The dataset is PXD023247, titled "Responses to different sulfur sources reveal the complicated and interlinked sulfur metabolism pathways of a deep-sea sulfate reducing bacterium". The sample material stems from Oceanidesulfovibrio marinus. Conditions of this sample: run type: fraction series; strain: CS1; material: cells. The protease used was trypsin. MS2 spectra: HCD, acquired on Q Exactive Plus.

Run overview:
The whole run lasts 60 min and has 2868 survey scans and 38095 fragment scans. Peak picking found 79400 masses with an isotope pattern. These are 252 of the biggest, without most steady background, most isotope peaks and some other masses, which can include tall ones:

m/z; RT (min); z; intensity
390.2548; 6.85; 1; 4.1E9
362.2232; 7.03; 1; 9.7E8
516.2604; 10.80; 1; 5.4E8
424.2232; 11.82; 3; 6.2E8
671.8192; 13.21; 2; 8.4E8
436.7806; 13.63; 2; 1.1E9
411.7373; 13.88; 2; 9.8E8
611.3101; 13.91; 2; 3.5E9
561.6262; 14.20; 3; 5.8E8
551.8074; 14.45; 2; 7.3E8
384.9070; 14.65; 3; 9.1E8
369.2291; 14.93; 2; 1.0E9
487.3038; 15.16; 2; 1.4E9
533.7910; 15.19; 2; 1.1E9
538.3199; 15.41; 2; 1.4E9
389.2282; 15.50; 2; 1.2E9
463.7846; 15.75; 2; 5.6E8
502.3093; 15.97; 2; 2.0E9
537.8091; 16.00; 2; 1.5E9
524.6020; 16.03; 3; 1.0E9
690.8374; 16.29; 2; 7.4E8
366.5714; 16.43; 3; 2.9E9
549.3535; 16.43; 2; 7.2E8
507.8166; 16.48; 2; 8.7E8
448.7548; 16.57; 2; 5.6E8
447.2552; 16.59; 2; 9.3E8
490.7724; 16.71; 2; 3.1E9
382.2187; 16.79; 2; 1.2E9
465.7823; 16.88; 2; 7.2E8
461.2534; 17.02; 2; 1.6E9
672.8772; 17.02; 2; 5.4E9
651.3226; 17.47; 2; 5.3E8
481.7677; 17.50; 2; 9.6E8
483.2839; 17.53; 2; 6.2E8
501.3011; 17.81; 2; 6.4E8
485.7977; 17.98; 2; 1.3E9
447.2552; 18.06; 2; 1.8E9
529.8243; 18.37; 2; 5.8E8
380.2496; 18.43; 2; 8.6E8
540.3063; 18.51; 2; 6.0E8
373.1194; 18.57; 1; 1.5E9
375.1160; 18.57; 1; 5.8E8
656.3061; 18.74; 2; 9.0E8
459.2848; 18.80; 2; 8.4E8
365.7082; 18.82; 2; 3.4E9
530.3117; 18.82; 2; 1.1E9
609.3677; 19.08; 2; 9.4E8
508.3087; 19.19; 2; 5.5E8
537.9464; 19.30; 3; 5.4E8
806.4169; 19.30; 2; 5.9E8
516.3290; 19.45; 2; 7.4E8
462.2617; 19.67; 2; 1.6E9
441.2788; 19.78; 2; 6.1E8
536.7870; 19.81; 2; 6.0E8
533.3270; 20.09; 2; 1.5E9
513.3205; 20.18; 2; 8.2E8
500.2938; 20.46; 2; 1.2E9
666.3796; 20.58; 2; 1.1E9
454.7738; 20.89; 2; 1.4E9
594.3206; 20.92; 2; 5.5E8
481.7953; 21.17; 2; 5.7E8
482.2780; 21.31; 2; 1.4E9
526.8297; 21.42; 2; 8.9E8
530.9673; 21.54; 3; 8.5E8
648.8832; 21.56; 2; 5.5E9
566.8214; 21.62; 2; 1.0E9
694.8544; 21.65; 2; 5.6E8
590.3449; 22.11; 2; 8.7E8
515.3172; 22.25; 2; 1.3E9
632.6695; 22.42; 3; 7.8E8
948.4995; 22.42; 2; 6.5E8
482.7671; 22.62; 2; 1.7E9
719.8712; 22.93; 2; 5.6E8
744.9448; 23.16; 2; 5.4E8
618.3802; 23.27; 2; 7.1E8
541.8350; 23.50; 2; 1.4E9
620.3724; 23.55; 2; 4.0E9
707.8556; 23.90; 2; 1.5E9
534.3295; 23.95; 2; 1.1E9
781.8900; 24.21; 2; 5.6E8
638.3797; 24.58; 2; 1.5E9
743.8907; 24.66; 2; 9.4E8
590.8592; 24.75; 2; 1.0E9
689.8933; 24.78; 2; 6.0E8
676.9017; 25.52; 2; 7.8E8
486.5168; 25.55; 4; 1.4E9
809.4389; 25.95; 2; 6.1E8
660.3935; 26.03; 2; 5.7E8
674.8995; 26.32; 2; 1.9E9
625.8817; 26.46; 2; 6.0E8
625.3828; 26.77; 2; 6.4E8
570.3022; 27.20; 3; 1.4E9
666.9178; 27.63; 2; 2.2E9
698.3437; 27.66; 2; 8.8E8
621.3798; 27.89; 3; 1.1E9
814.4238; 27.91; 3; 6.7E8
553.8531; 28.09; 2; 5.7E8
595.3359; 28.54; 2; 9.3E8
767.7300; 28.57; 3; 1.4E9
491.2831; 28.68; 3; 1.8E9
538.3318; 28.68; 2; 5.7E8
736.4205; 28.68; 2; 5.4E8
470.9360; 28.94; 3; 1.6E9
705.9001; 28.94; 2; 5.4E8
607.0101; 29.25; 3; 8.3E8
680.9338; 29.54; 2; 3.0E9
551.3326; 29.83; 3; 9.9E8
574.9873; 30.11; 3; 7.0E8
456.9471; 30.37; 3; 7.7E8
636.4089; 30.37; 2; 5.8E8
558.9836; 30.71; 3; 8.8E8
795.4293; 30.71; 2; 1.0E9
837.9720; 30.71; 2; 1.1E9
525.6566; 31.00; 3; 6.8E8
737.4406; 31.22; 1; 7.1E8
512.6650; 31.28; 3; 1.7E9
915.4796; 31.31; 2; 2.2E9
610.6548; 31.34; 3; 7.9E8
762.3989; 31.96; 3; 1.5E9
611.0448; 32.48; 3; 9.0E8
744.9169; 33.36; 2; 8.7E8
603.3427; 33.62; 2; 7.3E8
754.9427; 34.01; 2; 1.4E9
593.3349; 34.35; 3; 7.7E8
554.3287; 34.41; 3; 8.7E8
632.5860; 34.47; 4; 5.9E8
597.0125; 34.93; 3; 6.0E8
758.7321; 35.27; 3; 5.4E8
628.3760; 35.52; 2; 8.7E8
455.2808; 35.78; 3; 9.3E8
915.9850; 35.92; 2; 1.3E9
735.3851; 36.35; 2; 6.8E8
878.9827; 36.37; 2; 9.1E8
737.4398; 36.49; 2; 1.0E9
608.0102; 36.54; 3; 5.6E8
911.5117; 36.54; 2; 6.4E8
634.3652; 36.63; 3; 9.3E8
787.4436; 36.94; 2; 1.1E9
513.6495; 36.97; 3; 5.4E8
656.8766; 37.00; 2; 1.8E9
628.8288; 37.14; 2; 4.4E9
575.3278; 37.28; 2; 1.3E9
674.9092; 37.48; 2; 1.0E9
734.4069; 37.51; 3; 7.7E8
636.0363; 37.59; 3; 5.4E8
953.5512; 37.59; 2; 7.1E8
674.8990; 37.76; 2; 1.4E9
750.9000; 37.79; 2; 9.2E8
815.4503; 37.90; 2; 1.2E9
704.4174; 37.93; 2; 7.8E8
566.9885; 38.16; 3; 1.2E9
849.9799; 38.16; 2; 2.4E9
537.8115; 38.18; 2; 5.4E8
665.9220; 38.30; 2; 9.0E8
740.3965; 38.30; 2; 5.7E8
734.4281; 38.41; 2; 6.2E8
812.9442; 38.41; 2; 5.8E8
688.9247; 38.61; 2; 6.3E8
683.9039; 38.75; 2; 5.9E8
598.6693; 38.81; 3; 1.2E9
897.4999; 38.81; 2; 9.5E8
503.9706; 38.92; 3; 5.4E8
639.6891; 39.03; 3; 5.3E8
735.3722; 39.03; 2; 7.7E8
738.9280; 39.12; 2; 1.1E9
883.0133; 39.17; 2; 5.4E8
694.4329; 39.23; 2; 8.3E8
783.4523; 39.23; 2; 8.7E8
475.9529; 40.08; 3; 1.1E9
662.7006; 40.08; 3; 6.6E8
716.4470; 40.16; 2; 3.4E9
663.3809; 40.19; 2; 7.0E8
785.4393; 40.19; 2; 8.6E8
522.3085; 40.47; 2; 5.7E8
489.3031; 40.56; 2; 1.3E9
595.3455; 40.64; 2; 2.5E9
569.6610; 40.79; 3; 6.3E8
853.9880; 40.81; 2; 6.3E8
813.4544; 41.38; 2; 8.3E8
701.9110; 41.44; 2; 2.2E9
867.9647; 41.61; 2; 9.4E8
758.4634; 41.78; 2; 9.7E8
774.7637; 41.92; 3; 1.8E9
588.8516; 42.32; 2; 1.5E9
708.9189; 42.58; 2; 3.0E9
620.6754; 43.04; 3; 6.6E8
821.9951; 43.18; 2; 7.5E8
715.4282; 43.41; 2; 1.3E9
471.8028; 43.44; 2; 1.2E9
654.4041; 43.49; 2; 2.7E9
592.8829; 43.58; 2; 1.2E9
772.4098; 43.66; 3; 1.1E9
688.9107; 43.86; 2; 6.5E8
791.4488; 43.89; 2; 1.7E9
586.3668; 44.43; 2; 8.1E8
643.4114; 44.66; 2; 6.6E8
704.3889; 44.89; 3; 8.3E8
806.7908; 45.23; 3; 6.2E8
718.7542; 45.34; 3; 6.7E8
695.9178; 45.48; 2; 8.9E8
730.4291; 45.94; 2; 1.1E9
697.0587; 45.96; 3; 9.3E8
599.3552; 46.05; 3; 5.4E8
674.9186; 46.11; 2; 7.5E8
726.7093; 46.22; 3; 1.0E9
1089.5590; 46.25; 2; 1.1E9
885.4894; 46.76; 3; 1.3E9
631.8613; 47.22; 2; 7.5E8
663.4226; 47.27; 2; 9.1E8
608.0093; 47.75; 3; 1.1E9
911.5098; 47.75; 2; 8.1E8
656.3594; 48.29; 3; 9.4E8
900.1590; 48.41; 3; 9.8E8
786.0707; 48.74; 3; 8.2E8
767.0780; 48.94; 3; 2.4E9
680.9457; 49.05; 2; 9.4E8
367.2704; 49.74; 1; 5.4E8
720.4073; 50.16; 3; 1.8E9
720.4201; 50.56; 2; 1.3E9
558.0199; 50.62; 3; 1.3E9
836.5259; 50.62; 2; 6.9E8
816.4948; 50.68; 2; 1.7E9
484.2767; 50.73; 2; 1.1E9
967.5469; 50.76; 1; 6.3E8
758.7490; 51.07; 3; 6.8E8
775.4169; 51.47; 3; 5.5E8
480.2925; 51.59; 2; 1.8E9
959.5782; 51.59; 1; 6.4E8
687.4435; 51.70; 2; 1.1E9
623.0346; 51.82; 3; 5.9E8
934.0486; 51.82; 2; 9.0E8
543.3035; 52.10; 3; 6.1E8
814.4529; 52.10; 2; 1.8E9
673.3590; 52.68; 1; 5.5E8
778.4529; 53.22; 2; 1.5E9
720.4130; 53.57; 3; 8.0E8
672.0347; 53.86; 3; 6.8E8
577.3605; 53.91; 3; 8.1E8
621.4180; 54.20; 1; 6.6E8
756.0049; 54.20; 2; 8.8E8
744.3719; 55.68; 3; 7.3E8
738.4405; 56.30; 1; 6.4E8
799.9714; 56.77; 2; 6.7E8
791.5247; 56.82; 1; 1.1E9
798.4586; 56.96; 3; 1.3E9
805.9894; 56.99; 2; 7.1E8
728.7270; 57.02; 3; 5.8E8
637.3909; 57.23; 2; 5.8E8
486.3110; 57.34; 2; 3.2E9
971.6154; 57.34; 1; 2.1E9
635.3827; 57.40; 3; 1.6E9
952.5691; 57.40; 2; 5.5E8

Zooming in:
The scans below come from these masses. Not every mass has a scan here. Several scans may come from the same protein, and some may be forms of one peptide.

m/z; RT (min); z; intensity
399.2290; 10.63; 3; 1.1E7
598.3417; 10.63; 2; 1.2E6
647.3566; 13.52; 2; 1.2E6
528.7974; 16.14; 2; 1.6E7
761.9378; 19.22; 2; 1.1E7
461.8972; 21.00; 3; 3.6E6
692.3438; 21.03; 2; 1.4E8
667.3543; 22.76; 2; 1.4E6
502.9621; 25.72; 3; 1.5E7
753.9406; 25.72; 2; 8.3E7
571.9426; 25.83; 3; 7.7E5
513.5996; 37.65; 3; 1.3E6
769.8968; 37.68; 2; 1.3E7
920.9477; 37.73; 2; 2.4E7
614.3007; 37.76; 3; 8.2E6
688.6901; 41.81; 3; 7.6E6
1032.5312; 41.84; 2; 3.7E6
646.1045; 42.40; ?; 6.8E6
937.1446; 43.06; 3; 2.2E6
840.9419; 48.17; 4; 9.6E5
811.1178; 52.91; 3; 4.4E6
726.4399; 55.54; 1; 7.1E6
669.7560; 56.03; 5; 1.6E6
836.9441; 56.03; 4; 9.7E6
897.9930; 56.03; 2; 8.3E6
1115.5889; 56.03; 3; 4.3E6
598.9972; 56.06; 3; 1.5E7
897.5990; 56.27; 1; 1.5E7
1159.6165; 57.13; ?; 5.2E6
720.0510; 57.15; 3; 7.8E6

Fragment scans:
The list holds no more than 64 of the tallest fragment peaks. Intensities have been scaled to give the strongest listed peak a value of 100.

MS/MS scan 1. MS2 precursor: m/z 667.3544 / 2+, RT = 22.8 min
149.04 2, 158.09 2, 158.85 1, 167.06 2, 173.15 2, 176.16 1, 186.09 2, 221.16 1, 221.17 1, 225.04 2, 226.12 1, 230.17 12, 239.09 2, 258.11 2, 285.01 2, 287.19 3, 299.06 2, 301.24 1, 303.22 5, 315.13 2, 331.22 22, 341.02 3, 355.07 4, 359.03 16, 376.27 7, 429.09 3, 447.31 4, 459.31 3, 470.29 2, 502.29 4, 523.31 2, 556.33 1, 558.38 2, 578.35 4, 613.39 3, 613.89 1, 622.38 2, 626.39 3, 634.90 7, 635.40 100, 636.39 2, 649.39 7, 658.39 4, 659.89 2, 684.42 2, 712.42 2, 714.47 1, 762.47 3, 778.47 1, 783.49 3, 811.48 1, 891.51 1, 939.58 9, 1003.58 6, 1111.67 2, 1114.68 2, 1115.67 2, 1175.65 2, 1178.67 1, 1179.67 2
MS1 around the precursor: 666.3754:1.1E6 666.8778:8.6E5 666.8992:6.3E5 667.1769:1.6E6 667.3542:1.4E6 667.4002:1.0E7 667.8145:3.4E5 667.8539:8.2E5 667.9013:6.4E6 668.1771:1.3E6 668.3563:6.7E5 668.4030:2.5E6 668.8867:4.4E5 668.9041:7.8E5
Best match: NAEQEIAMAK(tmt) [90%]
Peak identities: {"intact tag": 230.17, "y_4": 649.39, "y_1": 376.27, "y_3": 578.35, "y_2": 447.31, "y_5": 762.47, "b_2": 186.09, "b_3": 315.13, "a_2": 158.09, "y_6": 891.51}

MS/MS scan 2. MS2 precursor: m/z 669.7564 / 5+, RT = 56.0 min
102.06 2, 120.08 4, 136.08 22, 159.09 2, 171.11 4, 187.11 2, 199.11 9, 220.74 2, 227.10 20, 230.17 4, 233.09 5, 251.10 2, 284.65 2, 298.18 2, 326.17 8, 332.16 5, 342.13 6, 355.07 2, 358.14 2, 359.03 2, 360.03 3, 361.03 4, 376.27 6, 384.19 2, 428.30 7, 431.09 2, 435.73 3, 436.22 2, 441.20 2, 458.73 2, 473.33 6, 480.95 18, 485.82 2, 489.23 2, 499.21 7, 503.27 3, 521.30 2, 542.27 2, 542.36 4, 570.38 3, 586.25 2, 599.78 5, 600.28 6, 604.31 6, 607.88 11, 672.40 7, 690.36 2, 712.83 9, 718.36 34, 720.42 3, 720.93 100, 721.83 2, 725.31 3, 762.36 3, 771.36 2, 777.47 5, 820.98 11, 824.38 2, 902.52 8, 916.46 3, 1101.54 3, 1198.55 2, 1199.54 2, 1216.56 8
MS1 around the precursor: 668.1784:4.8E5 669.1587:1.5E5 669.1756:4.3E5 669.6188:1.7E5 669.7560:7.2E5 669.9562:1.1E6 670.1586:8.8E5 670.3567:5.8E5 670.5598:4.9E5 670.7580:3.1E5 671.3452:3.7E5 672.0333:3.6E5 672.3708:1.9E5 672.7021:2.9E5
Best match: (tmt)-EGSTNPTGQDPEVYSLPEMIDILRPK(tmt) [99%]
Peak identities: {"y_10 2+": 720.93, "b_5": 718.36, "immonium Y": 136.08, "internal PE": 227.10, "y_10 3+": 480.95, "y_8 2+": 607.88, "y_12 2+": 820.98, "internal PT": 199.11, "y_13 2+": 902.52, "b_10": 1216.56, "internal PEV": 326.17, "y_5 2+": 428.30, "y_9 2+": 672.40, "internal PTGQD": 499.21, "internal DPE": 342.13, "y_1": 376.27, "y_2": 473.33, "b_4": 604.31, "y_11 2+": 777.47, "internal YS-H2O": 233.09, "internal PT-CO": 171.11, "intact tag": 230.17, "y_7 2+": 542.36, "b_9": 1101.54, "b_3": 503.27, "b_7": 916.46, "b_10-NH3": 1199.54, "immonium E": 102.06, "internal DPEV": 441.20, "internal PEM": 358.14, "a_5": 690.36, "y_6 2+": 485.82, "b_10-H2O": 1198.55, "internal YS": 251.10, "internal SLP": 298.18, "internal PEMID": 586.25, "internal PEVY": 489.23, "internal PTGQ": 384.19}

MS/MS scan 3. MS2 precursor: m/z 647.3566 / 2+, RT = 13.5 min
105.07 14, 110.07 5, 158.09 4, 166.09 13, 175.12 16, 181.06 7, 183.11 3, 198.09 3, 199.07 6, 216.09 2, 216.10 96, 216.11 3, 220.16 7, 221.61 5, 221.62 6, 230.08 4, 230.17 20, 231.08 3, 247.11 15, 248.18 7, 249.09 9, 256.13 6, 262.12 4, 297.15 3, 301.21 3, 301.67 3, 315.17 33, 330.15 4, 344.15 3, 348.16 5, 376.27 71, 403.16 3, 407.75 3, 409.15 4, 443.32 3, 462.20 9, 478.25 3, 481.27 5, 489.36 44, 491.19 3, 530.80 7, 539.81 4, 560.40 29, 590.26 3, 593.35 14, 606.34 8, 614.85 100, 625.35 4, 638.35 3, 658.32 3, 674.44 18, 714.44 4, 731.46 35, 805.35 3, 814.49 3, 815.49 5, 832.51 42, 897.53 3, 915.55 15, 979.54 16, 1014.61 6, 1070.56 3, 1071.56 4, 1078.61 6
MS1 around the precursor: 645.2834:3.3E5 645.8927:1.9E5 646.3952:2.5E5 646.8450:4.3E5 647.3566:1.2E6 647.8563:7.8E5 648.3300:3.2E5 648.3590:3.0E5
Best match: SQVM(ox)TGNAIK(tmt) [99%]
Peak identities: {"b_2": 216.10, "y_1": 376.27, "y_2": 489.36, "y_6": 832.51, "y_5": 731.46, "b_3": 315.17, "y_3": 560.40, "intact tag": 230.17, "y_4": 674.44, "y_7": 979.54, "internal VM(ox)": 247.11, "y_7-CH4SO": 915.55, "b_4": 462.20, "internal M(ox)T": 249.09, "y_8-H2O 2+": 530.80, "y_8": 1078.61, "b_2-NH3": 199.07, "y_8-CH4SO": 1014.61, "y_7-H2O 2+": 481.27, "y_6-NH3": 815.49, "internal VM(ox)T": 348.16, "y_5-NH3": 714.44, "internal VM(ox)T-H2O": 330.15, "y_8 2+": 539.81, "y_6-H2O 2+": 407.75, "internal M(ox)T-H2O": 231.08, "p-H2O 2+": 638.35, "y_6-H2O": 814.49, "b_2-H2O": 198.09, "b_3-H2O": 297.15, "internal TGNA": 344.15, "b_8": 805.35}

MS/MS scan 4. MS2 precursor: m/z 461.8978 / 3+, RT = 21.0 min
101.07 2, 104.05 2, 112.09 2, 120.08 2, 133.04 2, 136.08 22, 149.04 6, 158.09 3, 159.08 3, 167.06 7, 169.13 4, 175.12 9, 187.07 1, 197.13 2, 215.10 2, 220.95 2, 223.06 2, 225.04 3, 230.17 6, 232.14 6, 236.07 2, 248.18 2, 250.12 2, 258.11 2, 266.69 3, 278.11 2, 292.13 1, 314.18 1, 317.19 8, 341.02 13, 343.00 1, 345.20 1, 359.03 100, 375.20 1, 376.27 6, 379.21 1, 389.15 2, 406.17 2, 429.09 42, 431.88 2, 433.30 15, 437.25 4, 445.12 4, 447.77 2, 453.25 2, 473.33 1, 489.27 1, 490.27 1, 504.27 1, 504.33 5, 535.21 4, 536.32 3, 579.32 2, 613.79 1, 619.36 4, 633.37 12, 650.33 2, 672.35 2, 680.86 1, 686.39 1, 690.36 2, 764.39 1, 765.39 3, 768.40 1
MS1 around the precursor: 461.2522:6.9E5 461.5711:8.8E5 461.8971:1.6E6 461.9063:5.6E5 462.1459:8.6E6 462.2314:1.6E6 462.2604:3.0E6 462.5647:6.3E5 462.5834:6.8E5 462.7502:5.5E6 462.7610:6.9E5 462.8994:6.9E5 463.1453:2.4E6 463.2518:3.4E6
Best match: NYQEMVDAGK(tmt) [95%]
Peak identities: {"immonium Y": 136.08, "y_2": 433.30, "y_1": 376.27, "intact tag": 230.17, "y_3": 504.33, "y_4": 619.36, "b_4": 535.21, "a_2": 250.12, "b_3": 406.17, "immonium M": 104.05, "b_3-NH3": 389.15, "b_2": 278.11, "immonium Q": 101.07}

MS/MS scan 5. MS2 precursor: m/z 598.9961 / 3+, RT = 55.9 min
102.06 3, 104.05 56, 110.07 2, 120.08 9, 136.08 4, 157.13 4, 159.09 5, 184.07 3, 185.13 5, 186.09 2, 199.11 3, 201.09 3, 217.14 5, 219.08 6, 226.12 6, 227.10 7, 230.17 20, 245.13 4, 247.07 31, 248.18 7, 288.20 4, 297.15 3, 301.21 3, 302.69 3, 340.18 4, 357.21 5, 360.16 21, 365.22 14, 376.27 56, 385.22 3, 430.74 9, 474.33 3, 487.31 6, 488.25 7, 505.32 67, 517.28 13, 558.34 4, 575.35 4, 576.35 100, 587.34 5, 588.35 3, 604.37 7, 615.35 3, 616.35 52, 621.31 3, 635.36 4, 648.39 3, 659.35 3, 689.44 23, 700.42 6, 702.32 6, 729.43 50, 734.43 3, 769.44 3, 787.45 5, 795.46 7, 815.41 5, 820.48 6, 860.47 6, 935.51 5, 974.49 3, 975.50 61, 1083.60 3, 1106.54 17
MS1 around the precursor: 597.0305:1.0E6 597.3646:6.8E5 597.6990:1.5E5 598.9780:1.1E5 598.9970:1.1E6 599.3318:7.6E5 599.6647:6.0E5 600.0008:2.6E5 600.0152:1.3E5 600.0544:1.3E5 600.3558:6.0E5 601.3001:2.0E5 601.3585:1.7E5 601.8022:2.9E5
Best match: (tmt)-ASEVLMDMLAEK(tmt) [99%]
Peak identities: {"y_3": 576.35, "y_2": 505.32, "b_7": 975.50, "immonium M": 104.05, "y_1": 376.27, "b_4": 616.35, "b_5": 729.43, "internal MD": 247.07, "y_4": 689.44, "internal LMD": 360.16, "intact tag": 230.17, "b_8": 1106.54, "b_3": 517.28, "y_2-H2O": 487.31, "b_6": 860.47, "y_5": 820.48, "internal MD-CO": 219.08, "internal LM-CO": 217.14, "y_6": 935.51, "internal LA": 185.13, "y_3-H2O": 558.34, "internal LA-CO": 157.13, "internal LM": 245.13, "b_1": 301.21, "internal AE": 201.09, "immonium E": 102.06}

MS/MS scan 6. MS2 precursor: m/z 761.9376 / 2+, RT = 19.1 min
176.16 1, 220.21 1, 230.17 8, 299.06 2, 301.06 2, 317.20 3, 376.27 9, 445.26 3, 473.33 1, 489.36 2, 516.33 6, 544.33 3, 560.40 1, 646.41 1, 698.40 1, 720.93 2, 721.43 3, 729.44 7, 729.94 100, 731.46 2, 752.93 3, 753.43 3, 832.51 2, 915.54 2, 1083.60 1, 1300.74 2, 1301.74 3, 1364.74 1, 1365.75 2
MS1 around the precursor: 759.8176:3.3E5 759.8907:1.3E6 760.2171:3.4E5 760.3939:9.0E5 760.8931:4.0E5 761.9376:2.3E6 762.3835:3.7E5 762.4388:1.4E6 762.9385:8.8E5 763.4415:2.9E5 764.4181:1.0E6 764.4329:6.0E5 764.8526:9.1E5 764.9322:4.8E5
Against scan 3, this peptide measures about 229.16 Da heavier. Recurring here: scan 3's y_1, y_2, y_3, y_5 and y_6. Moved by the same mass: scan 3's b_2 to 445.26, b_3 to 544.33.
Best match: (tmt)-SQVM(ox)TGNAIK(tmt) [99%]
Peak identities: {"p-CH4SO 2+": 729.94, "y_1": 376.27, "intact tag": 230.17, "a_3": 516.33, "b_2": 445.26, "b_3": 544.33, "p-H2O 2+ M+1": 753.43, "b_1": 317.20, "p-H2O 2+": 752.93, "y_5": 731.46, "y_7-CH4SO": 915.54, "y_2": 489.36, "y_6": 832.51, "b_9-CH4SO": 1083.60, "y_3": 560.40}

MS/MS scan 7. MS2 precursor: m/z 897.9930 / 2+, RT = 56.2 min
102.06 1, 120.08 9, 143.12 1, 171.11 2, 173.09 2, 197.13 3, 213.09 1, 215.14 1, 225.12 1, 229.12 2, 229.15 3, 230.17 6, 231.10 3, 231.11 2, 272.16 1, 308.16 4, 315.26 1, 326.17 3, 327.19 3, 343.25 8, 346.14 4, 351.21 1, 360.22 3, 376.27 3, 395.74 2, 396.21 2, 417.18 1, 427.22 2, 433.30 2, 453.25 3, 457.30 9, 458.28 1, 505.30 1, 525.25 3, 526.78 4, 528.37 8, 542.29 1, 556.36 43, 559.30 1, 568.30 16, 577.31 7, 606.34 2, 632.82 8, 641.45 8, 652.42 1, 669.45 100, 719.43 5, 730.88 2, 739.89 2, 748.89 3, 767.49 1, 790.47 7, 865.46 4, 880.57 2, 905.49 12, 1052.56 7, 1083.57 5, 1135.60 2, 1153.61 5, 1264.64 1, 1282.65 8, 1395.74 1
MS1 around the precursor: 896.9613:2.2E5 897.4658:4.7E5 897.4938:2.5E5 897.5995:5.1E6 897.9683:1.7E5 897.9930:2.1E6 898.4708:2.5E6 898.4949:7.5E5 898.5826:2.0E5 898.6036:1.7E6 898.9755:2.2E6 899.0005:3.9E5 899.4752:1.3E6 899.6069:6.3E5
Best match: (tmt)-ASEVLMDMLAEK(tmt) [35%]
Peak identities: {"intact tag": 230.17, "y_7-NH3 2+": 525.25, "y_1": 376.27, "immonium E": 102.06}

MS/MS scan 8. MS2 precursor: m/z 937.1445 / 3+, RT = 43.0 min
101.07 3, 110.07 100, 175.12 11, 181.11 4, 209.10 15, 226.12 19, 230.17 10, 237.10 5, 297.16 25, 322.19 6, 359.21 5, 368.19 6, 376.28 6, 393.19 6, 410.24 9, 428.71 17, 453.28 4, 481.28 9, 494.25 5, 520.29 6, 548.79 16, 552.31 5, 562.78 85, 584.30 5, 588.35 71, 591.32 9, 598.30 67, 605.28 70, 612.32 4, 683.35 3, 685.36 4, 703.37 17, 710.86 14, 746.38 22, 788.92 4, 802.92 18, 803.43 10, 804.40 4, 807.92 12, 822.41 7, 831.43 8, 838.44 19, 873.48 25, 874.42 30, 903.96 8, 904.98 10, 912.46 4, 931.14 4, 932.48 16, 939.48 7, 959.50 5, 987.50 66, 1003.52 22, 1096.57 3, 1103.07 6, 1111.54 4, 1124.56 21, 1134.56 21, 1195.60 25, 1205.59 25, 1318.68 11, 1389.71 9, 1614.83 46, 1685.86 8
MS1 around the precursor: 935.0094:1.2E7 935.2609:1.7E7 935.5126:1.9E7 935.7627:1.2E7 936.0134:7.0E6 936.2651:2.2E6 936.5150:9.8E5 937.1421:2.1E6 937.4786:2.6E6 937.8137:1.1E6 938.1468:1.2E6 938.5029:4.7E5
Best match: (tmt)-EMDPTALHAPQALAMATQN(deam)GAATLR [99%]
Peak identities: {"immonium H": 110.07, "b_8 2+": 562.78, "y_6": 588.35, "b_3": 605.28, "b_9 2+": 598.30, "b_7": 987.50, "y_16": 1614.83, "b_6": 874.42, "y_12": 1205.59, "b_9": 1195.60, "internal APQ": 297.16, "b_12 2+": 746.38, "y_10": 1003.52, "b_8": 1124.56, "y_11": 1134.56, "internal PQ": 226.12, "b_14 2+": 838.44, "b_13 2+": 802.92, "y_7": 703.37, "y_9": 932.48, "internal HA": 209.10, "b_11 2+": 710.86, "y_16 2+": 807.92, "y_13": 1318.68, "y_1": 175.12, "intact tag": 230.17, "internal PQAL": 410.24, "internal PTALHA": 591.32, "y_14": 1389.71, "internal PQALA": 481.28, "y_17": 1685.86, "b_15 2+": 903.96, "y_8": 831.43, "b_16 2+": 939.48, "internal PTALH": 520.29, "internal APQA": 368.19, "internal ALH": 322.19, "y_22 2+": 1103.07, "y_19-H2O 2+": 959.50, "b_1": 359.21, "y_7-H2O": 685.36, "internal HA-CO": 181.11, "p-H2O 3+": 931.14, "internal PQALAM": 612.32, "b_19 2+": 1111.54, "immonium Q": 101.07, "a_8": 1096.57}

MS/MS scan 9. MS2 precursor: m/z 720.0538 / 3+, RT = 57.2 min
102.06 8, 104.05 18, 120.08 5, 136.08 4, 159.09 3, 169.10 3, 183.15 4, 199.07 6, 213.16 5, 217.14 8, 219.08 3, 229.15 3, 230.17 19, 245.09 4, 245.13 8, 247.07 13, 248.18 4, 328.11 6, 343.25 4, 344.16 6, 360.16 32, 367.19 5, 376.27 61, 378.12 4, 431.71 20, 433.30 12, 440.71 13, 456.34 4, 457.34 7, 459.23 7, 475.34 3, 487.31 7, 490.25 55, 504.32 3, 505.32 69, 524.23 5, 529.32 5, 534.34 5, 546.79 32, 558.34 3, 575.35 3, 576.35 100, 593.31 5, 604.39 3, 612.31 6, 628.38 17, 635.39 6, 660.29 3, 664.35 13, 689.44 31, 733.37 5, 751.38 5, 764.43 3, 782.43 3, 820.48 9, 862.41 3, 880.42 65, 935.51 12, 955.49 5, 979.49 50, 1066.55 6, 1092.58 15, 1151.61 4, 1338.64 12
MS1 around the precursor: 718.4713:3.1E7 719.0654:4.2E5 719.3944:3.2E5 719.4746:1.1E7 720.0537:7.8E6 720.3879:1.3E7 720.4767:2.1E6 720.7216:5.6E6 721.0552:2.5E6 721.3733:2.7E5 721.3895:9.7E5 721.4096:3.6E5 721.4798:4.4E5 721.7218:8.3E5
Against scan 5, the neutral mass is about 363.17 Da heavier. The peaks in common include that scan's y_1, y_2, y_3, y_4, y_5 and y_6.
Best match: (tmt)-SEFASEVLMDMLAEK(tmt) [90%]
Peak identities: {"y_3": 576.35, "y_2": 505.32, "b_6": 880.42, "y_1": 376.27, "b_7": 979.49, "internal LMD": 360.16, "y_4": 689.44, "intact tag": 230.17, "immonium M": 104.05, "b_8": 1092.58, "internal MD": 247.07, "b_4": 664.35, "y_6": 935.51, "b_10": 1338.64, "y_5": 820.48, "immonium E": 102.06, "internal LM": 245.13, "internal LM-CO": 217.14, "internal VLMD": 459.23, "y_2-H2O": 487.31, "y_7": 1066.55, "immonium F": 120.08, "b_5": 751.38, "b_5-H2O": 733.37, "internal VL": 213.16, "b_3": 593.31, "internal MDM": 378.12, "b_6-H2O": 862.41, "internal MD-CO": 219.08, "y_3-H2O": 558.34}

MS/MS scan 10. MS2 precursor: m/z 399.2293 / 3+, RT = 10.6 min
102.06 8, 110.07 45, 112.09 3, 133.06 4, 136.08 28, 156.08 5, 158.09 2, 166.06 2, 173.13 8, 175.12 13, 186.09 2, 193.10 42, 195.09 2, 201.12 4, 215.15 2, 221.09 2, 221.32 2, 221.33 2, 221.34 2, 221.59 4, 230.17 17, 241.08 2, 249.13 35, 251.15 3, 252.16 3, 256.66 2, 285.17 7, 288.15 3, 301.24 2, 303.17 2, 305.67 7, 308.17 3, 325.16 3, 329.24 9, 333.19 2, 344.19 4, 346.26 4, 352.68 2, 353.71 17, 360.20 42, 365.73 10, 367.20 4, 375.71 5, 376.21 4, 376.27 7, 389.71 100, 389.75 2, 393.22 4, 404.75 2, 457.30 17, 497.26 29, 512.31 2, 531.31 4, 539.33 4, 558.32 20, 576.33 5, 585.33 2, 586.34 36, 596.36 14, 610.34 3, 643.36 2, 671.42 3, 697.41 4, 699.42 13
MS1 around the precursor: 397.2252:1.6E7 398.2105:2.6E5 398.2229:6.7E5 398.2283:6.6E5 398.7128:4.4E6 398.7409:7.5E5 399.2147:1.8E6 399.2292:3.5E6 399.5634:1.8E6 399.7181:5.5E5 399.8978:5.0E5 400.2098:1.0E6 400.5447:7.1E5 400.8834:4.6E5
Best match: (tmt)-VQELHGQR [99%]
Peak identities: {"immonium H": 110.07, "y_3": 360.20, "b_3": 586.34, "y_4 2+": 249.13, "y_4": 497.26, "b_2": 457.30, "intact tag": 230.17, "y_1": 175.12, "b_4": 699.42, "b_1": 329.24, "immonium E": 102.06, "y_5 2+": 305.67, "p-H2O 3+": 393.22, "a_4": 671.42, "y_5": 610.34, "immonium R-NH3": 112.09, "a_1": 301.24, "y_2": 303.17, "y_1-NH3": 158.09}

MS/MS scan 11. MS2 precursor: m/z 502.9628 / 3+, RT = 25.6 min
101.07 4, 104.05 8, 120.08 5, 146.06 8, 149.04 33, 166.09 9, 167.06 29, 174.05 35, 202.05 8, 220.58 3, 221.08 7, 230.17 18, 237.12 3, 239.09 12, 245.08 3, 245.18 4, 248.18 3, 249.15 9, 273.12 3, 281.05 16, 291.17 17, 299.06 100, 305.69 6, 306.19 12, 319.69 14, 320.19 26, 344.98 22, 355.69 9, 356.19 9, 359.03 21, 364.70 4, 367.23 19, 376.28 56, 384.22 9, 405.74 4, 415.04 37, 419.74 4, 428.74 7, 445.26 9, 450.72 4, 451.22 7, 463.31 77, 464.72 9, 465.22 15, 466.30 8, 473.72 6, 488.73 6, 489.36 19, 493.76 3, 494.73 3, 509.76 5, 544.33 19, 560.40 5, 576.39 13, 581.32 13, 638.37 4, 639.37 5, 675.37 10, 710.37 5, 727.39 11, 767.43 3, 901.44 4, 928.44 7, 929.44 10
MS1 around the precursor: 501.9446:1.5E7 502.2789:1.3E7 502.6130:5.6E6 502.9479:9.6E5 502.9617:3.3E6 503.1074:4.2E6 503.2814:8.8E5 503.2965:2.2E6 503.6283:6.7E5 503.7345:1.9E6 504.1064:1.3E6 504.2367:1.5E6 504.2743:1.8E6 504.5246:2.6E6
Compared with scan 6, this peptide measures about 15.99 Da lighter. Shared peaks include scan 6's b_2, b_3, y_1, y_2 and y_3.
Best match: (tmt)-SQVMTGNAIK(tmt) [90%]
Peak identities: {"y_1": 376.28, "b_3": 544.33, "y_2": 489.36, "intact tag": 230.17, "b_4": 675.37, "b_2": 445.26, "immonium M": 104.05, "y_3": 560.40, "y_2 2+": 245.18, "immonium Q": 101.07}

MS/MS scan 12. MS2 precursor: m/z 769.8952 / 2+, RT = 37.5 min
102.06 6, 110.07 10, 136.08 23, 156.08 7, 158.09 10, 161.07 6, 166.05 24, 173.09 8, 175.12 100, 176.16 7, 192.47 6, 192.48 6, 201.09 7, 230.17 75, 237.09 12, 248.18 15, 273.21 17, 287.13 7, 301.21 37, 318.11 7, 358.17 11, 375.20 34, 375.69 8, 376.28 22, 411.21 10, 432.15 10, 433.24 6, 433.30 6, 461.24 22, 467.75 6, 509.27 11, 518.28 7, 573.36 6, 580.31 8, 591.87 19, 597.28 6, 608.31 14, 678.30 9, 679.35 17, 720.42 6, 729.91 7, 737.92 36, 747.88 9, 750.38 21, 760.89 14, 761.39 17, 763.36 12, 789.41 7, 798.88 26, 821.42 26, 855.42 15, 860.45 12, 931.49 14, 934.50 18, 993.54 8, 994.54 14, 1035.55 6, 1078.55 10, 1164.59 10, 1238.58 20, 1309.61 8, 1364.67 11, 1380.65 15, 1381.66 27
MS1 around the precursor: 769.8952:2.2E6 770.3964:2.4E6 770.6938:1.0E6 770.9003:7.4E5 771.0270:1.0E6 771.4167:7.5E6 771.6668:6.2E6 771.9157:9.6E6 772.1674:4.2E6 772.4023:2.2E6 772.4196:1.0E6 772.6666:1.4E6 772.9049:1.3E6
Best match: (tmt)-AC(cam)FAAALTEAER [99%]
Peak identities: {"y_1": 175.12, "intact tag": 230.17, "b_1": 301.21, "y_3": 375.20, "b_6": 821.42, "b_2": 461.24, "b_5": 750.38, "y_11": 1238.58, "b_7": 934.50, "a_1": 273.21, "b_4": 679.35, "p-H2O 2+ M+1": 761.39, "y_9": 931.49, "b_3": 608.31, "p-H2O 2+": 760.89, "y_8": 860.45, "y_3-NH3": 358.17, "b_11": 1364.67, "b_9": 1164.59, "y_1-NH3": 158.09, "y_10": 1078.55, "internal EA-CO": 173.09, "a_3": 580.31, "y_2-NH3": 287.13, "internal EA": 201.09, "y_7": 789.41, "immonium E": 102.06, "a_2": 433.24, "b_8": 1035.55}

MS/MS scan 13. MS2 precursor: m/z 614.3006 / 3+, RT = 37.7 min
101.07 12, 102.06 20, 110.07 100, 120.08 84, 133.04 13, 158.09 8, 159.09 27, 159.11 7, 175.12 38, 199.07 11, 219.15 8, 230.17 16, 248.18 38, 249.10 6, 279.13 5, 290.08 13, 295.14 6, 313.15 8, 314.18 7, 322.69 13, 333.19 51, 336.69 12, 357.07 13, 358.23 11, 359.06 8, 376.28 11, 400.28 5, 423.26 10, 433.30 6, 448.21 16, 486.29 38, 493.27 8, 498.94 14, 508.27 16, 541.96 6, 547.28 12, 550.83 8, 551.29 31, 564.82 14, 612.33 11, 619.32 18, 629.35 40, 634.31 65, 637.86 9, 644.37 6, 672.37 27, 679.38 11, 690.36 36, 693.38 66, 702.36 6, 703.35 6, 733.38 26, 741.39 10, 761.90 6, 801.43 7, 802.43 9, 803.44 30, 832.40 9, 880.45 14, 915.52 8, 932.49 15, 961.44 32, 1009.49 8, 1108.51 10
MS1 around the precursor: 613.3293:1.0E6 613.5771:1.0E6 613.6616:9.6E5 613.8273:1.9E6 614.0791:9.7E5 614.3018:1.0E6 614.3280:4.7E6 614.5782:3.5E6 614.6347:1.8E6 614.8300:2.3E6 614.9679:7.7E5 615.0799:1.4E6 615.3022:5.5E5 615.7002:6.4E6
Best match: (tmt)-QQWC(cam)EFVSVDGTR [99%]
Peak identities: {"immonium F": 120.08, "y_6": 634.31, "y_3": 333.19, "y_1": 175.12, "b_2": 486.29, "b_5": 961.44, "b_3": 672.37, "immonium W": 159.09, "y_7": 733.38, "immonium E": 102.06, "intact tag": 230.17, "y_4": 448.21, "y_8": 880.45, "immonium C(cam)": 133.04, "y_5": 547.28, "immonium Q": 101.07, "b_1": 358.23, "b_6": 1108.51, "b_4": 832.40, "y_9": 1009.49, "y_1-NH3": 158.09, "a_3": 644.37}

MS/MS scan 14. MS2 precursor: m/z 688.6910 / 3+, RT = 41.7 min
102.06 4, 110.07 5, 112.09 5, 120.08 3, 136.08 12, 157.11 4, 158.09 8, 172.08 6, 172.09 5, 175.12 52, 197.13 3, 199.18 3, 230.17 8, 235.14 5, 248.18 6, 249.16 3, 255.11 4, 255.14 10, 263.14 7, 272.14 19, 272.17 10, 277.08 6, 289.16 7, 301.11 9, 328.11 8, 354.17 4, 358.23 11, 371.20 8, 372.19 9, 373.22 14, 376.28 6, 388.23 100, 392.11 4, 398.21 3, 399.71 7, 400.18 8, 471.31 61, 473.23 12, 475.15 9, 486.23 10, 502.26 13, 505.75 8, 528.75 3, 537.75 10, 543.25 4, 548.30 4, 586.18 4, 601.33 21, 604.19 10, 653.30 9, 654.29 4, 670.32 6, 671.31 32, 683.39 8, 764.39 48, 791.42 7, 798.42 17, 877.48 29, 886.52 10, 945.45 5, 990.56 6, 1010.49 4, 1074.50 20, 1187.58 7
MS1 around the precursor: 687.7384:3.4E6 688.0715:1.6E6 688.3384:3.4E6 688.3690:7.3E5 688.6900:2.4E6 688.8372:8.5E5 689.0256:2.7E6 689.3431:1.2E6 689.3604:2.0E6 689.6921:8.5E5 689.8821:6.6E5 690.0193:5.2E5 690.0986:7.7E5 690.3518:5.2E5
Best match: (tmt)-QIPDDM(ox)ELIYVETPR [99%]
Peak identities: {"b_2": 471.31, "y_1": 175.12, "y_6": 764.39, "y_7": 877.48, "y_5": 601.33, "b_7": 1074.50, "b_5": 798.42, "y_3": 373.22, "y_4": 502.26, "immonium Y": 136.08, "b_1": 358.23, "internal PDDM(ox)E": 604.19, "y_2": 272.17, "y_2-NH3": 255.14, "internal PDDM(ox)": 475.15, "intact tag": 230.17, "y_1-NH3": 158.09, "b_4": 683.39, "internal PDD": 328.11, "internal YV": 263.14, "b_8": 1187.58, "internal M(ox)E": 277.08, "y_8": 990.56, "b_6": 945.45, "internal YV-CO": 235.14, "immonium R-NH3": 112.09, "immonium E": 102.06, "internal DM(ox)E": 392.11, "b_7-CH4SO": 1010.49, "y_1-H2O": 157.11}

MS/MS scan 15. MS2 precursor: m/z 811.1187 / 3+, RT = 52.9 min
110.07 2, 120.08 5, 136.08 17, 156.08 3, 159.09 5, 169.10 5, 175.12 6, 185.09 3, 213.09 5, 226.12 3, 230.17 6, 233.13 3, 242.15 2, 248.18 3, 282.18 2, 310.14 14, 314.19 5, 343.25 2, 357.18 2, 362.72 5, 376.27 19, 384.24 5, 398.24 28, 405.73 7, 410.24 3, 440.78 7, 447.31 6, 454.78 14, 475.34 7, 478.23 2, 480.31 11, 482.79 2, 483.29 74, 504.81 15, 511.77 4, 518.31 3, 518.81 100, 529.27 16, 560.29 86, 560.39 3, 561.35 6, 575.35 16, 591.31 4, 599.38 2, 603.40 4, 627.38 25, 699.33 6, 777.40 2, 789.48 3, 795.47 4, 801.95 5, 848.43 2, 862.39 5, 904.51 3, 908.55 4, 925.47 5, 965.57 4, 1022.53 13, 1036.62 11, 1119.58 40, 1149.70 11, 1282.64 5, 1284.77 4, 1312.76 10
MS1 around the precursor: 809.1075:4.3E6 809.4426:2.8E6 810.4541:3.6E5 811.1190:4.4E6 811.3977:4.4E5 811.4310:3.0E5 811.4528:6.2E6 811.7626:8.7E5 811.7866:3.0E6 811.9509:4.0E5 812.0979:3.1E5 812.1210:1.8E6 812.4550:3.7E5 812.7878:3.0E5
Best match: (tmt)-LHFPALGALYPPDPALPAGER [99%]
Peak identities: {"b_8 2+": 518.81, "y_11 2+": 560.29, "b_7 2+": 483.29, "y_11": 1119.58, "b_5 2+": 398.24, "b_3": 627.38, "immonium Y": 136.08, "y_5": 529.27, "b_9 2+": 575.35, "internal PPD": 310.14, "b_6 2+": 454.78, "y_10": 1022.53, "b_8": 1036.62, "b_9": 1149.70, "b_2": 480.31, "b_10": 1312.76, "y_8 2+": 405.73, "intact tag": 230.17, "y_1": 175.12, "internal PD": 213.09, "b_4 2+": 362.72, "immonium F": 120.08, "b_3 2+": 314.19, "internal PA": 169.10, "y_12": 1282.64, "y_9": 925.47, "b_6": 908.55, "b_5": 795.47, "y_10 2+": 511.77, "b_7": 965.57, "internal PPDPAL": 591.31, "a_10": 1284.77, "internal PD-CO": 185.09, "internal PALGA": 410.24, "internal PAG": 226.12, "a_3": 599.38, "b_1": 343.25, "internal PAL": 282.18, "internal PPDPA": 478.23, "immonium H": 110.07, "internal ALG": 242.15}

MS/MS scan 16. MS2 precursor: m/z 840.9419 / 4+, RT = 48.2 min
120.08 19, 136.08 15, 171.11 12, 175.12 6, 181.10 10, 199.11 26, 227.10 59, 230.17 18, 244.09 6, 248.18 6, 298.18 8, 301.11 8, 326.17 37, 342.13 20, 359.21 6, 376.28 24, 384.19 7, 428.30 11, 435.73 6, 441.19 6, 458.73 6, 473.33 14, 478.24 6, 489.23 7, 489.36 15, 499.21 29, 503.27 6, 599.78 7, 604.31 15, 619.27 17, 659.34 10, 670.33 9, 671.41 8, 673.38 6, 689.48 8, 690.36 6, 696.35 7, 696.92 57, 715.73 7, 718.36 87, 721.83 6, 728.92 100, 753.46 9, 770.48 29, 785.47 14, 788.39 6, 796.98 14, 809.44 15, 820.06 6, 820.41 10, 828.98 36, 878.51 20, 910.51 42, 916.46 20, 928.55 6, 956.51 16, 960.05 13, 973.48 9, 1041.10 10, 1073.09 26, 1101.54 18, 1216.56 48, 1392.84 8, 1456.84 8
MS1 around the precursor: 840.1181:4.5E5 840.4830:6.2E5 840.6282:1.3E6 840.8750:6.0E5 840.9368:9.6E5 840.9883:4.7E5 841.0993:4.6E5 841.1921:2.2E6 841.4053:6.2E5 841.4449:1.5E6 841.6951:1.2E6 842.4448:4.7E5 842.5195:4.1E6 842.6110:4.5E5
Relative to scan 2, this peptide measures about 15.99 Da heavier. The peaks in common include that scan's b_4, b_5, b_7, b_9, b_10, y_1, y_2 and y_5 2+. Shifted by that mass, divided by the ion's charge: that scan's y_10 2+ to 728.92, y_11 2+ to 785.47, y_12 2+ to 828.98, y_13 2+ to 910.51.
Best match: (tmt)-EGSTNPTGQDPEVYSLPEM(ox)IDILRPK(tmt) [99%]
Peak identities: {"y_10 2+": 728.92, "b_5": 718.36, "internal PE": 227.10, "y_10-CH4SO 2+": 696.92, "b_10": 1216.56, "y_13 2+": 910.51, "internal PEV": 326.17, "y_12 2+": 828.98, "internal PTGQD": 499.21, "y_16 2+": 1073.09, "internal PT": 199.11, "y_1": 376.28, "internal DPE": 342.13, "b_7": 916.46, "y_13-CH4SO 2+": 878.51, "b_9": 1101.54, "intact tag": 230.17, "b_4": 604.31, "immonium Y": 136.08, "y_12-CH4SO 2+": 796.98, "y_2": 473.33, "y_11 2+": 785.47, "y_14 2+": 960.05, "internal PT-CO": 171.11, "y_5 2+": 428.30, "internal PT-H2O": 181.10, "y_16-CH4SO 2+": 1041.10, "y_11-CH4SO 2+": 753.46, "b_8": 973.48, "y_10": 1456.84, "internal SLP": 298.18, "y_10-CH4SO": 1392.84, "internal GQD": 301.11, "internal PTGQ": 384.19, "internal PEVY": 489.23, "y_16 3+": 715.73, "b_1": 359.21, "a_5": 690.36, "b_3": 503.27, "internal QD": 244.09}

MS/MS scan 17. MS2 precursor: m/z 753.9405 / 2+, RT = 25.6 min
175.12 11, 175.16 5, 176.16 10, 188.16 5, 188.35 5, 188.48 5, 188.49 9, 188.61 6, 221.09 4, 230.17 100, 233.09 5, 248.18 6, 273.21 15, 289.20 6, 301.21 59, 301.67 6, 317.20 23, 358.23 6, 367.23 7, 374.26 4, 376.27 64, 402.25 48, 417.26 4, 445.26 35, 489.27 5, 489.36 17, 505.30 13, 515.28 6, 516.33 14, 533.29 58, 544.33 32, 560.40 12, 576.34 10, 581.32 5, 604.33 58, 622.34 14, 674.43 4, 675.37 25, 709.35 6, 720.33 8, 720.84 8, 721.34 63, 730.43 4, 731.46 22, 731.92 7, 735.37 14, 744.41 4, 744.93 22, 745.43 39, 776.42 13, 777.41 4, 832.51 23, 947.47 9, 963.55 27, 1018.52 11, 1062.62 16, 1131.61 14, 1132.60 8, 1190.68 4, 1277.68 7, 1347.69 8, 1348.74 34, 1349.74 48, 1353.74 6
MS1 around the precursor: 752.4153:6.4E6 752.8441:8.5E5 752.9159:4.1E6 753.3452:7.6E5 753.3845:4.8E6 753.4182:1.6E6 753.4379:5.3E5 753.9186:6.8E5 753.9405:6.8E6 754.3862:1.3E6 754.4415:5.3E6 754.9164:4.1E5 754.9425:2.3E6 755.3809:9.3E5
Same neutral mass as scan 11, in a different charge state and at about the same time. Shared peaks include that scan's b_2, b_3, b_4, y_1, y_2 and y_3.
Best match: (tmt)-SQVMTGNAIK(tmt) [99%]
Peak identities: {"intact tag": 230.17, "y_1": 376.27, "p-NH3 2+": 745.43, "b_2": 445.26, "b_3": 544.33, "y_7": 963.55, "b_4": 675.37, "b_1": 317.20, "y_6": 832.51, "y_5": 731.46, "p-H2O 2+": 744.93, "y_2": 489.36, "y_8": 1062.62, "b_9": 1131.61, "a_3": 516.33, "b_5": 776.42, "y_3": 560.40, "b_8": 1018.52, "b_7": 947.47, "a_1": 289.20, "y_9": 1190.68, "a_2": 417.26, "y_4": 674.43}

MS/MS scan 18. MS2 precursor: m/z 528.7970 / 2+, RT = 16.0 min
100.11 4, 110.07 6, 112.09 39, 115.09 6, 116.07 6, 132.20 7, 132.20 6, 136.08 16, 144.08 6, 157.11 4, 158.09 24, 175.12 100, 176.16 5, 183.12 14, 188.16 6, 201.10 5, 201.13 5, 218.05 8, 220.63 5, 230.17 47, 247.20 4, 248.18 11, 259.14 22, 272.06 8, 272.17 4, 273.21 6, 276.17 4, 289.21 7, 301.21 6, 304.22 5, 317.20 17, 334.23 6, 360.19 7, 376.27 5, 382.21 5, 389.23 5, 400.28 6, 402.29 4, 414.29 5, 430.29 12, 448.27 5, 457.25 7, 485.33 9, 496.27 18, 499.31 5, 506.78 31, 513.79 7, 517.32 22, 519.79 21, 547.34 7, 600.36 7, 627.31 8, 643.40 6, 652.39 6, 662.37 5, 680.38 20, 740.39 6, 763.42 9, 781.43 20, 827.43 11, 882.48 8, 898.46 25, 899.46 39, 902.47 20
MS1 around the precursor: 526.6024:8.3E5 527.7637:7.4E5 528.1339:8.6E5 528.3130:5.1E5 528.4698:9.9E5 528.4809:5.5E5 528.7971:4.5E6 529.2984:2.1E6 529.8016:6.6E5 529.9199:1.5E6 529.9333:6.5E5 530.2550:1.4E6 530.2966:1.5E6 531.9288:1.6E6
Best match: (tmt)-SISYTTR [99%]
Peak identities: {"y_1": 175.12, "intact tag": 230.17, "immonium R-NH3": 112.09, "y_1-NH3": 158.09, "y_2-NH3": 259.14, "b_3": 517.32, "p-H2O 2+": 519.79, "b_5": 781.43, "b_4": 680.38, "b_1": 317.20, "immonium Y": 136.08, "b_2": 430.29, "b_5-H2O": 763.42, "y_5": 627.31, "b_6": 882.48, "y_3-NH3": 360.19, "a_1": 289.21, "a_4": 652.39, "y_6": 740.39, "b_3-H2O": 499.31, "b_4-H2O": 662.37, "y_1-H2O": 157.11, "a_2": 402.29, "y_2": 276.17}

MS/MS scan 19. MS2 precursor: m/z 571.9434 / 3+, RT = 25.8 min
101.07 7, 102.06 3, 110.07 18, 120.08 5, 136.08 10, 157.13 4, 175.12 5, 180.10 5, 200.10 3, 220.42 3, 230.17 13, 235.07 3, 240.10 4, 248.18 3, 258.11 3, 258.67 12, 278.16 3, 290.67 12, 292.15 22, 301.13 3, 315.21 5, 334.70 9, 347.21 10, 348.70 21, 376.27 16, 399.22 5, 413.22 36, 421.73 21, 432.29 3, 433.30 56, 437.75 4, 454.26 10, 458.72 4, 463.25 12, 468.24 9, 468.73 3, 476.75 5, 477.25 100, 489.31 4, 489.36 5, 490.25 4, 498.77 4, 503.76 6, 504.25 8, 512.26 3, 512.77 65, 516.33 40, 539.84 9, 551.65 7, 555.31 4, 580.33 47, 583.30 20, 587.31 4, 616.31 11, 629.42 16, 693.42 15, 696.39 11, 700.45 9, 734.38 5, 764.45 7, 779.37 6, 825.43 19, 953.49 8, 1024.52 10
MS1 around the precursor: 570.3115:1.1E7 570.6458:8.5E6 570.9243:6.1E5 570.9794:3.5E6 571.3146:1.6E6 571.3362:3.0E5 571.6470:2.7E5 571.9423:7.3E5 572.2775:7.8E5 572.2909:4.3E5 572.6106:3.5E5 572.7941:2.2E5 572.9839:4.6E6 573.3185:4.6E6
Best match: (tmt)-DGVDYHFVTM(ox)ER [90%]
Peak identities: {"immonium H": 110.07, "intact tag": 230.17, "b_4": 616.31, "immonium Y": 136.08, "b_5": 779.37, "y_6-CH4SO": 734.38, "y_1": 175.12, "immonium F": 120.08, "y_5-CH4SO": 587.31, "b_6 2+": 458.72, "immonium E": 102.06}

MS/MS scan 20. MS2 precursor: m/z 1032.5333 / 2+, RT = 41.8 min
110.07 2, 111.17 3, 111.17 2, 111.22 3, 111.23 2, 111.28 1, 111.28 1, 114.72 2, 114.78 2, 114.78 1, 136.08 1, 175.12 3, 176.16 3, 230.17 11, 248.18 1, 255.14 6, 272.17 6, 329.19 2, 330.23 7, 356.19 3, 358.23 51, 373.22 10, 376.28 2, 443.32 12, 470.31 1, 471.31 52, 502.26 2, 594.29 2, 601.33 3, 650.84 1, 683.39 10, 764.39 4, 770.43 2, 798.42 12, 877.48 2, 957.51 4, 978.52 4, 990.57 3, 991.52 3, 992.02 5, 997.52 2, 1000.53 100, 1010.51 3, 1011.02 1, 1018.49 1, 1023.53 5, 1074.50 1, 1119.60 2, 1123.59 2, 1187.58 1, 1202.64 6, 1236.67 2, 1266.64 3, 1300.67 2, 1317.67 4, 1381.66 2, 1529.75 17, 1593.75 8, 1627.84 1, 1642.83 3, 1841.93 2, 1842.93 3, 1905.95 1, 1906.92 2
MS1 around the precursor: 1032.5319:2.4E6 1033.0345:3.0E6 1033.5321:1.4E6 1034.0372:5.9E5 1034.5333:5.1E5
The same neutral mass as scan 14, in a different charge state and at about the same time. The peaks in common include that scan's y_1, y_2, y_3, y_4, y_5, y_6, y_7 and y_8.
Best match: (tmt)-QIPDDM(ox)ELIYVETPR [99%]
Peak identities: {"p-CH4SO 2+": 1000.53, "b_2": 471.31, "b_1": 358.23, "y_13-CH4SO": 1529.75, "b_5": 798.42, "a_2": 443.32, "intact tag": 230.17, "y_3": 373.22, "b_4": 683.39, "y_13": 1593.75, "a_1": 330.23, "y_10-CH4SO": 1202.64, "y_2": 272.17, "y_2-NH3": 255.14, "p-H2O 2+": 1023.53, "y_11-CH4SO": 1317.67, "y_6": 764.39, "y_1": 175.12, "y_8": 990.57, "y_14-CH4SO": 1642.83, "y_5": 601.33, "y_10": 1266.64, "y_3-NH3": 356.19, "y_4": 502.26, "y_11": 1381.66, "a_5": 770.43, "b_9": 1300.67, "b_9-CH4SO": 1236.67, "b_8-CH4SO": 1123.59, "y_7": 877.48, "y_9": 1119.60, "b_12-CH4SO": 1627.84, "b_8": 1187.58, "immonium Y": 136.08, "b_7": 1074.50}

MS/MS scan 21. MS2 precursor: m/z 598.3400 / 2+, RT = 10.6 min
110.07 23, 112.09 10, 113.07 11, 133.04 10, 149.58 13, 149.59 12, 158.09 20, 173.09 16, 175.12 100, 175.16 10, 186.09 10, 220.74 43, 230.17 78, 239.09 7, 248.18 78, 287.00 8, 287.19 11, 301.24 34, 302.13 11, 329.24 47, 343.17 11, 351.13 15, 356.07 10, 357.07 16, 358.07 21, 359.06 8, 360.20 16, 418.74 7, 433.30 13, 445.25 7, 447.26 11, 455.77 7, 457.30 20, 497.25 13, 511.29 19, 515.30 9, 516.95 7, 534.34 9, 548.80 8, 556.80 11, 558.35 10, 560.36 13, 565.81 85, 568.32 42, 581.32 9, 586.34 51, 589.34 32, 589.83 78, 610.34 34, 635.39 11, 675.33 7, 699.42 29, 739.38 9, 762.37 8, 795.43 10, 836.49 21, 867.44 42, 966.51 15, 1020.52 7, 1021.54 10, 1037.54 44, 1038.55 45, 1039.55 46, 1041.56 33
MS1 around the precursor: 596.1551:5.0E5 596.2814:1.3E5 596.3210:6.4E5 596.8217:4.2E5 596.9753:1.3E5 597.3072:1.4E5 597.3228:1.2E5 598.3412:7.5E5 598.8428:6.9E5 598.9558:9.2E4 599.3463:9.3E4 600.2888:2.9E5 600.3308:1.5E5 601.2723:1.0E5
Same neutral mass as scan 10, at another charge and at about the same time. Shared peaks include scan 10's b_1, b_2, b_3, b_4, y_1, y_3, y_4 and y_5.
Best match: (tmt)-VQELHGQR [99%]
Peak identities: {"y_1": 175.12, "p-NH3 2+": 589.83, "intact tag": 230.17, "b_3": 586.34, "b_1": 329.24, "y_7": 867.44, "b_3-H2O": 568.32, "y_5": 610.34, "a_1": 301.24, "p-H2O 2+": 589.34, "b_4": 699.42, "immonium H": 110.07, "b_5": 836.49, "b_2": 457.30, "y_1-NH3": 158.09, "b_7 2+": 511.29, "y_3": 360.20, "y_4": 497.25, "b_6 2+": 447.26, "y_3-NH3": 343.17, "a_3": 558.35, "immonium R-NH3": 112.09, "internal GQ": 186.09, "y_6": 739.38, "b_5 2+": 418.74}

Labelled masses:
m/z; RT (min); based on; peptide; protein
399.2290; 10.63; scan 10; (tmt)-VQELHGQR; Amidohydrolase (A0ABX6NCT3)
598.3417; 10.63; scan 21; (tmt)-VQELHGQR; Amidohydrolase (A0ABX6NCT3)
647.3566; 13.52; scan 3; SQVM(ox)TGNAIK(tmt); 2Fe-2S iron-sulfur cluster binding domain-containing protein (A0ABX6NH41)
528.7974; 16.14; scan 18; (tmt)-SISYTTR; gmk
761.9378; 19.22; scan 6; (tmt)-SQVM(ox)TGNAIK(tmt); 2Fe-2S iron-sulfur cluster binding domain-containing protein (A0ABX6NH41)
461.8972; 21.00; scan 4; NYQEMVDAGK(tmt); 2Fe-2S iron-sulfur cluster binding domain-containing protein (A0ABX6NH41)
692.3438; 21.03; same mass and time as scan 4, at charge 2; NYQEMVDAGK(tmt); 2Fe-2S iron-sulfur cluster binding domain-containing protein (A0ABX6NH41)
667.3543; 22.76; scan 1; NAEQEIAMAK(tmt); gmk
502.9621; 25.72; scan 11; (tmt)-SQVMTGNAIK(tmt); 2Fe-2S iron-sulfur cluster binding domain-containing protein (A0ABX6NH41)
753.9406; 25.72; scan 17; (tmt)-SQVMTGNAIK(tmt); 2Fe-2S iron-sulfur cluster binding domain-containing protein (A0ABX6NH41)
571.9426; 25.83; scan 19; (tmt)-DGVDYHFVTM(ox)ER; gmk
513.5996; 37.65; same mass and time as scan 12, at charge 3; (tmt)-AC(cam)FAAALTEAER; ribD
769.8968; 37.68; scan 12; (tmt)-AC(cam)FAAALTEAER; ribD
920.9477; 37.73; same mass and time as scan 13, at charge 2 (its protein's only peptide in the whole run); (tmt)-QQWC(cam)EFVSVDGTR; PTS sugar transporter subunit IIA (A0A6P1ZCG2) (rests on one peptide)
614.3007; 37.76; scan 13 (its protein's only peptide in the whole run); (tmt)-QQWC(cam)EFVSVDGTR; PTS sugar transporter subunit IIA (A0A6P1ZCG2) (rests on one peptide)
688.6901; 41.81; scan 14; (tmt)-QIPDDM(ox)ELIYVETPR; 2Fe-2S iron-sulfur cluster binding domain-containing protein (A0ABX6NH41)
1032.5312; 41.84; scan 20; (tmt)-QIPDDM(ox)ELIYVETPR; 2Fe-2S iron-sulfur cluster binding domain-containing protein (A0ABX6NH41)
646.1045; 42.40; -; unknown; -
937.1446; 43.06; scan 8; (tmt)-EMDPTALHAPQALAMATQN(deam)GAATLR; Amidohydrolase (A0ABX6NCT3)
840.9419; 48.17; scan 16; (tmt)-EGSTNPTGQDPEVYSLPEM(ox)IDILRPK(tmt); 2Fe-2S iron-sulfur cluster binding domain-containing protein (A0ABX6NH41)
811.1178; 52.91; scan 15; (tmt)-LHFPALGALYPPDPALPAGER; ribD
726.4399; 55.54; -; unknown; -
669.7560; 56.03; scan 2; (tmt)-EGSTNPTGQDPEVYSLPEMIDILRPK(tmt); 2Fe-2S iron-sulfur cluster binding domain-containing protein (A0ABX6NH41)
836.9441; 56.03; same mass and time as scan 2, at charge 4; (tmt)-EGSTNPTGQDPEVYSLPEMIDILRPK(tmt); 2Fe-2S iron-sulfur cluster binding domain-containing protein (A0ABX6NH41)
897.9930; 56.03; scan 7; (tmt)-ASEVLMDMLAEK(tmt) (only a guess); 2Fe-2S iron-sulfur cluster binding domain-containing protein (A0ABX6NH41), if the peptide is right
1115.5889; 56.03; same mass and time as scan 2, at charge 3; (tmt)-EGSTNPTGQDPEVYSLPEMIDILRPK(tmt); 2Fe-2S iron-sulfur cluster binding domain-containing protein (A0ABX6NH41)
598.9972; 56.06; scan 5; (tmt)-ASEVLMDMLAEK(tmt); 2Fe-2S iron-sulfur cluster binding domain-containing protein (A0ABX6NH41)
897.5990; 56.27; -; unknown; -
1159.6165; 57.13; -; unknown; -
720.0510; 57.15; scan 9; (tmt)-SEFASEVLMDMLAEK(tmt); 2Fe-2S iron-sulfur cluster binding domain-containing protein (A0ABX6NH41)

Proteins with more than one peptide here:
- Scans 1, 18 and 19: 3 peptides of Guanylate kinase (gmk, A0A6P1ZA89). These scans cover residues 37-43, 51-62 and 152-161 of its 207 residues.
- Scans 2, 3, 4, 5, 6, 9, 11, 14, 16, 17 and 20: 6 peptides of 2Fe-2S iron-sulfur cluster binding domain-containing protein (E8L03_11880, A0ABX6NH41). These scans cover residues 540-554, 570-595, 700-709, 728-737 and 843-857 of its 907 residues. Scan 7 may belong here too.
- Scans 8, 10 and 21: 2 peptides of Amidohydrolase (E8L03_03530, A0ABX6NCT3). These scans cover residues 230-237 and 332-356 of its 456 residues.
- Scans 12 and 15: 2 peptides of Riboflavin biosynthesis protein RibD (ribD, A0ABX6NDG7). These scans cover residues 5-37 of its 401 residues.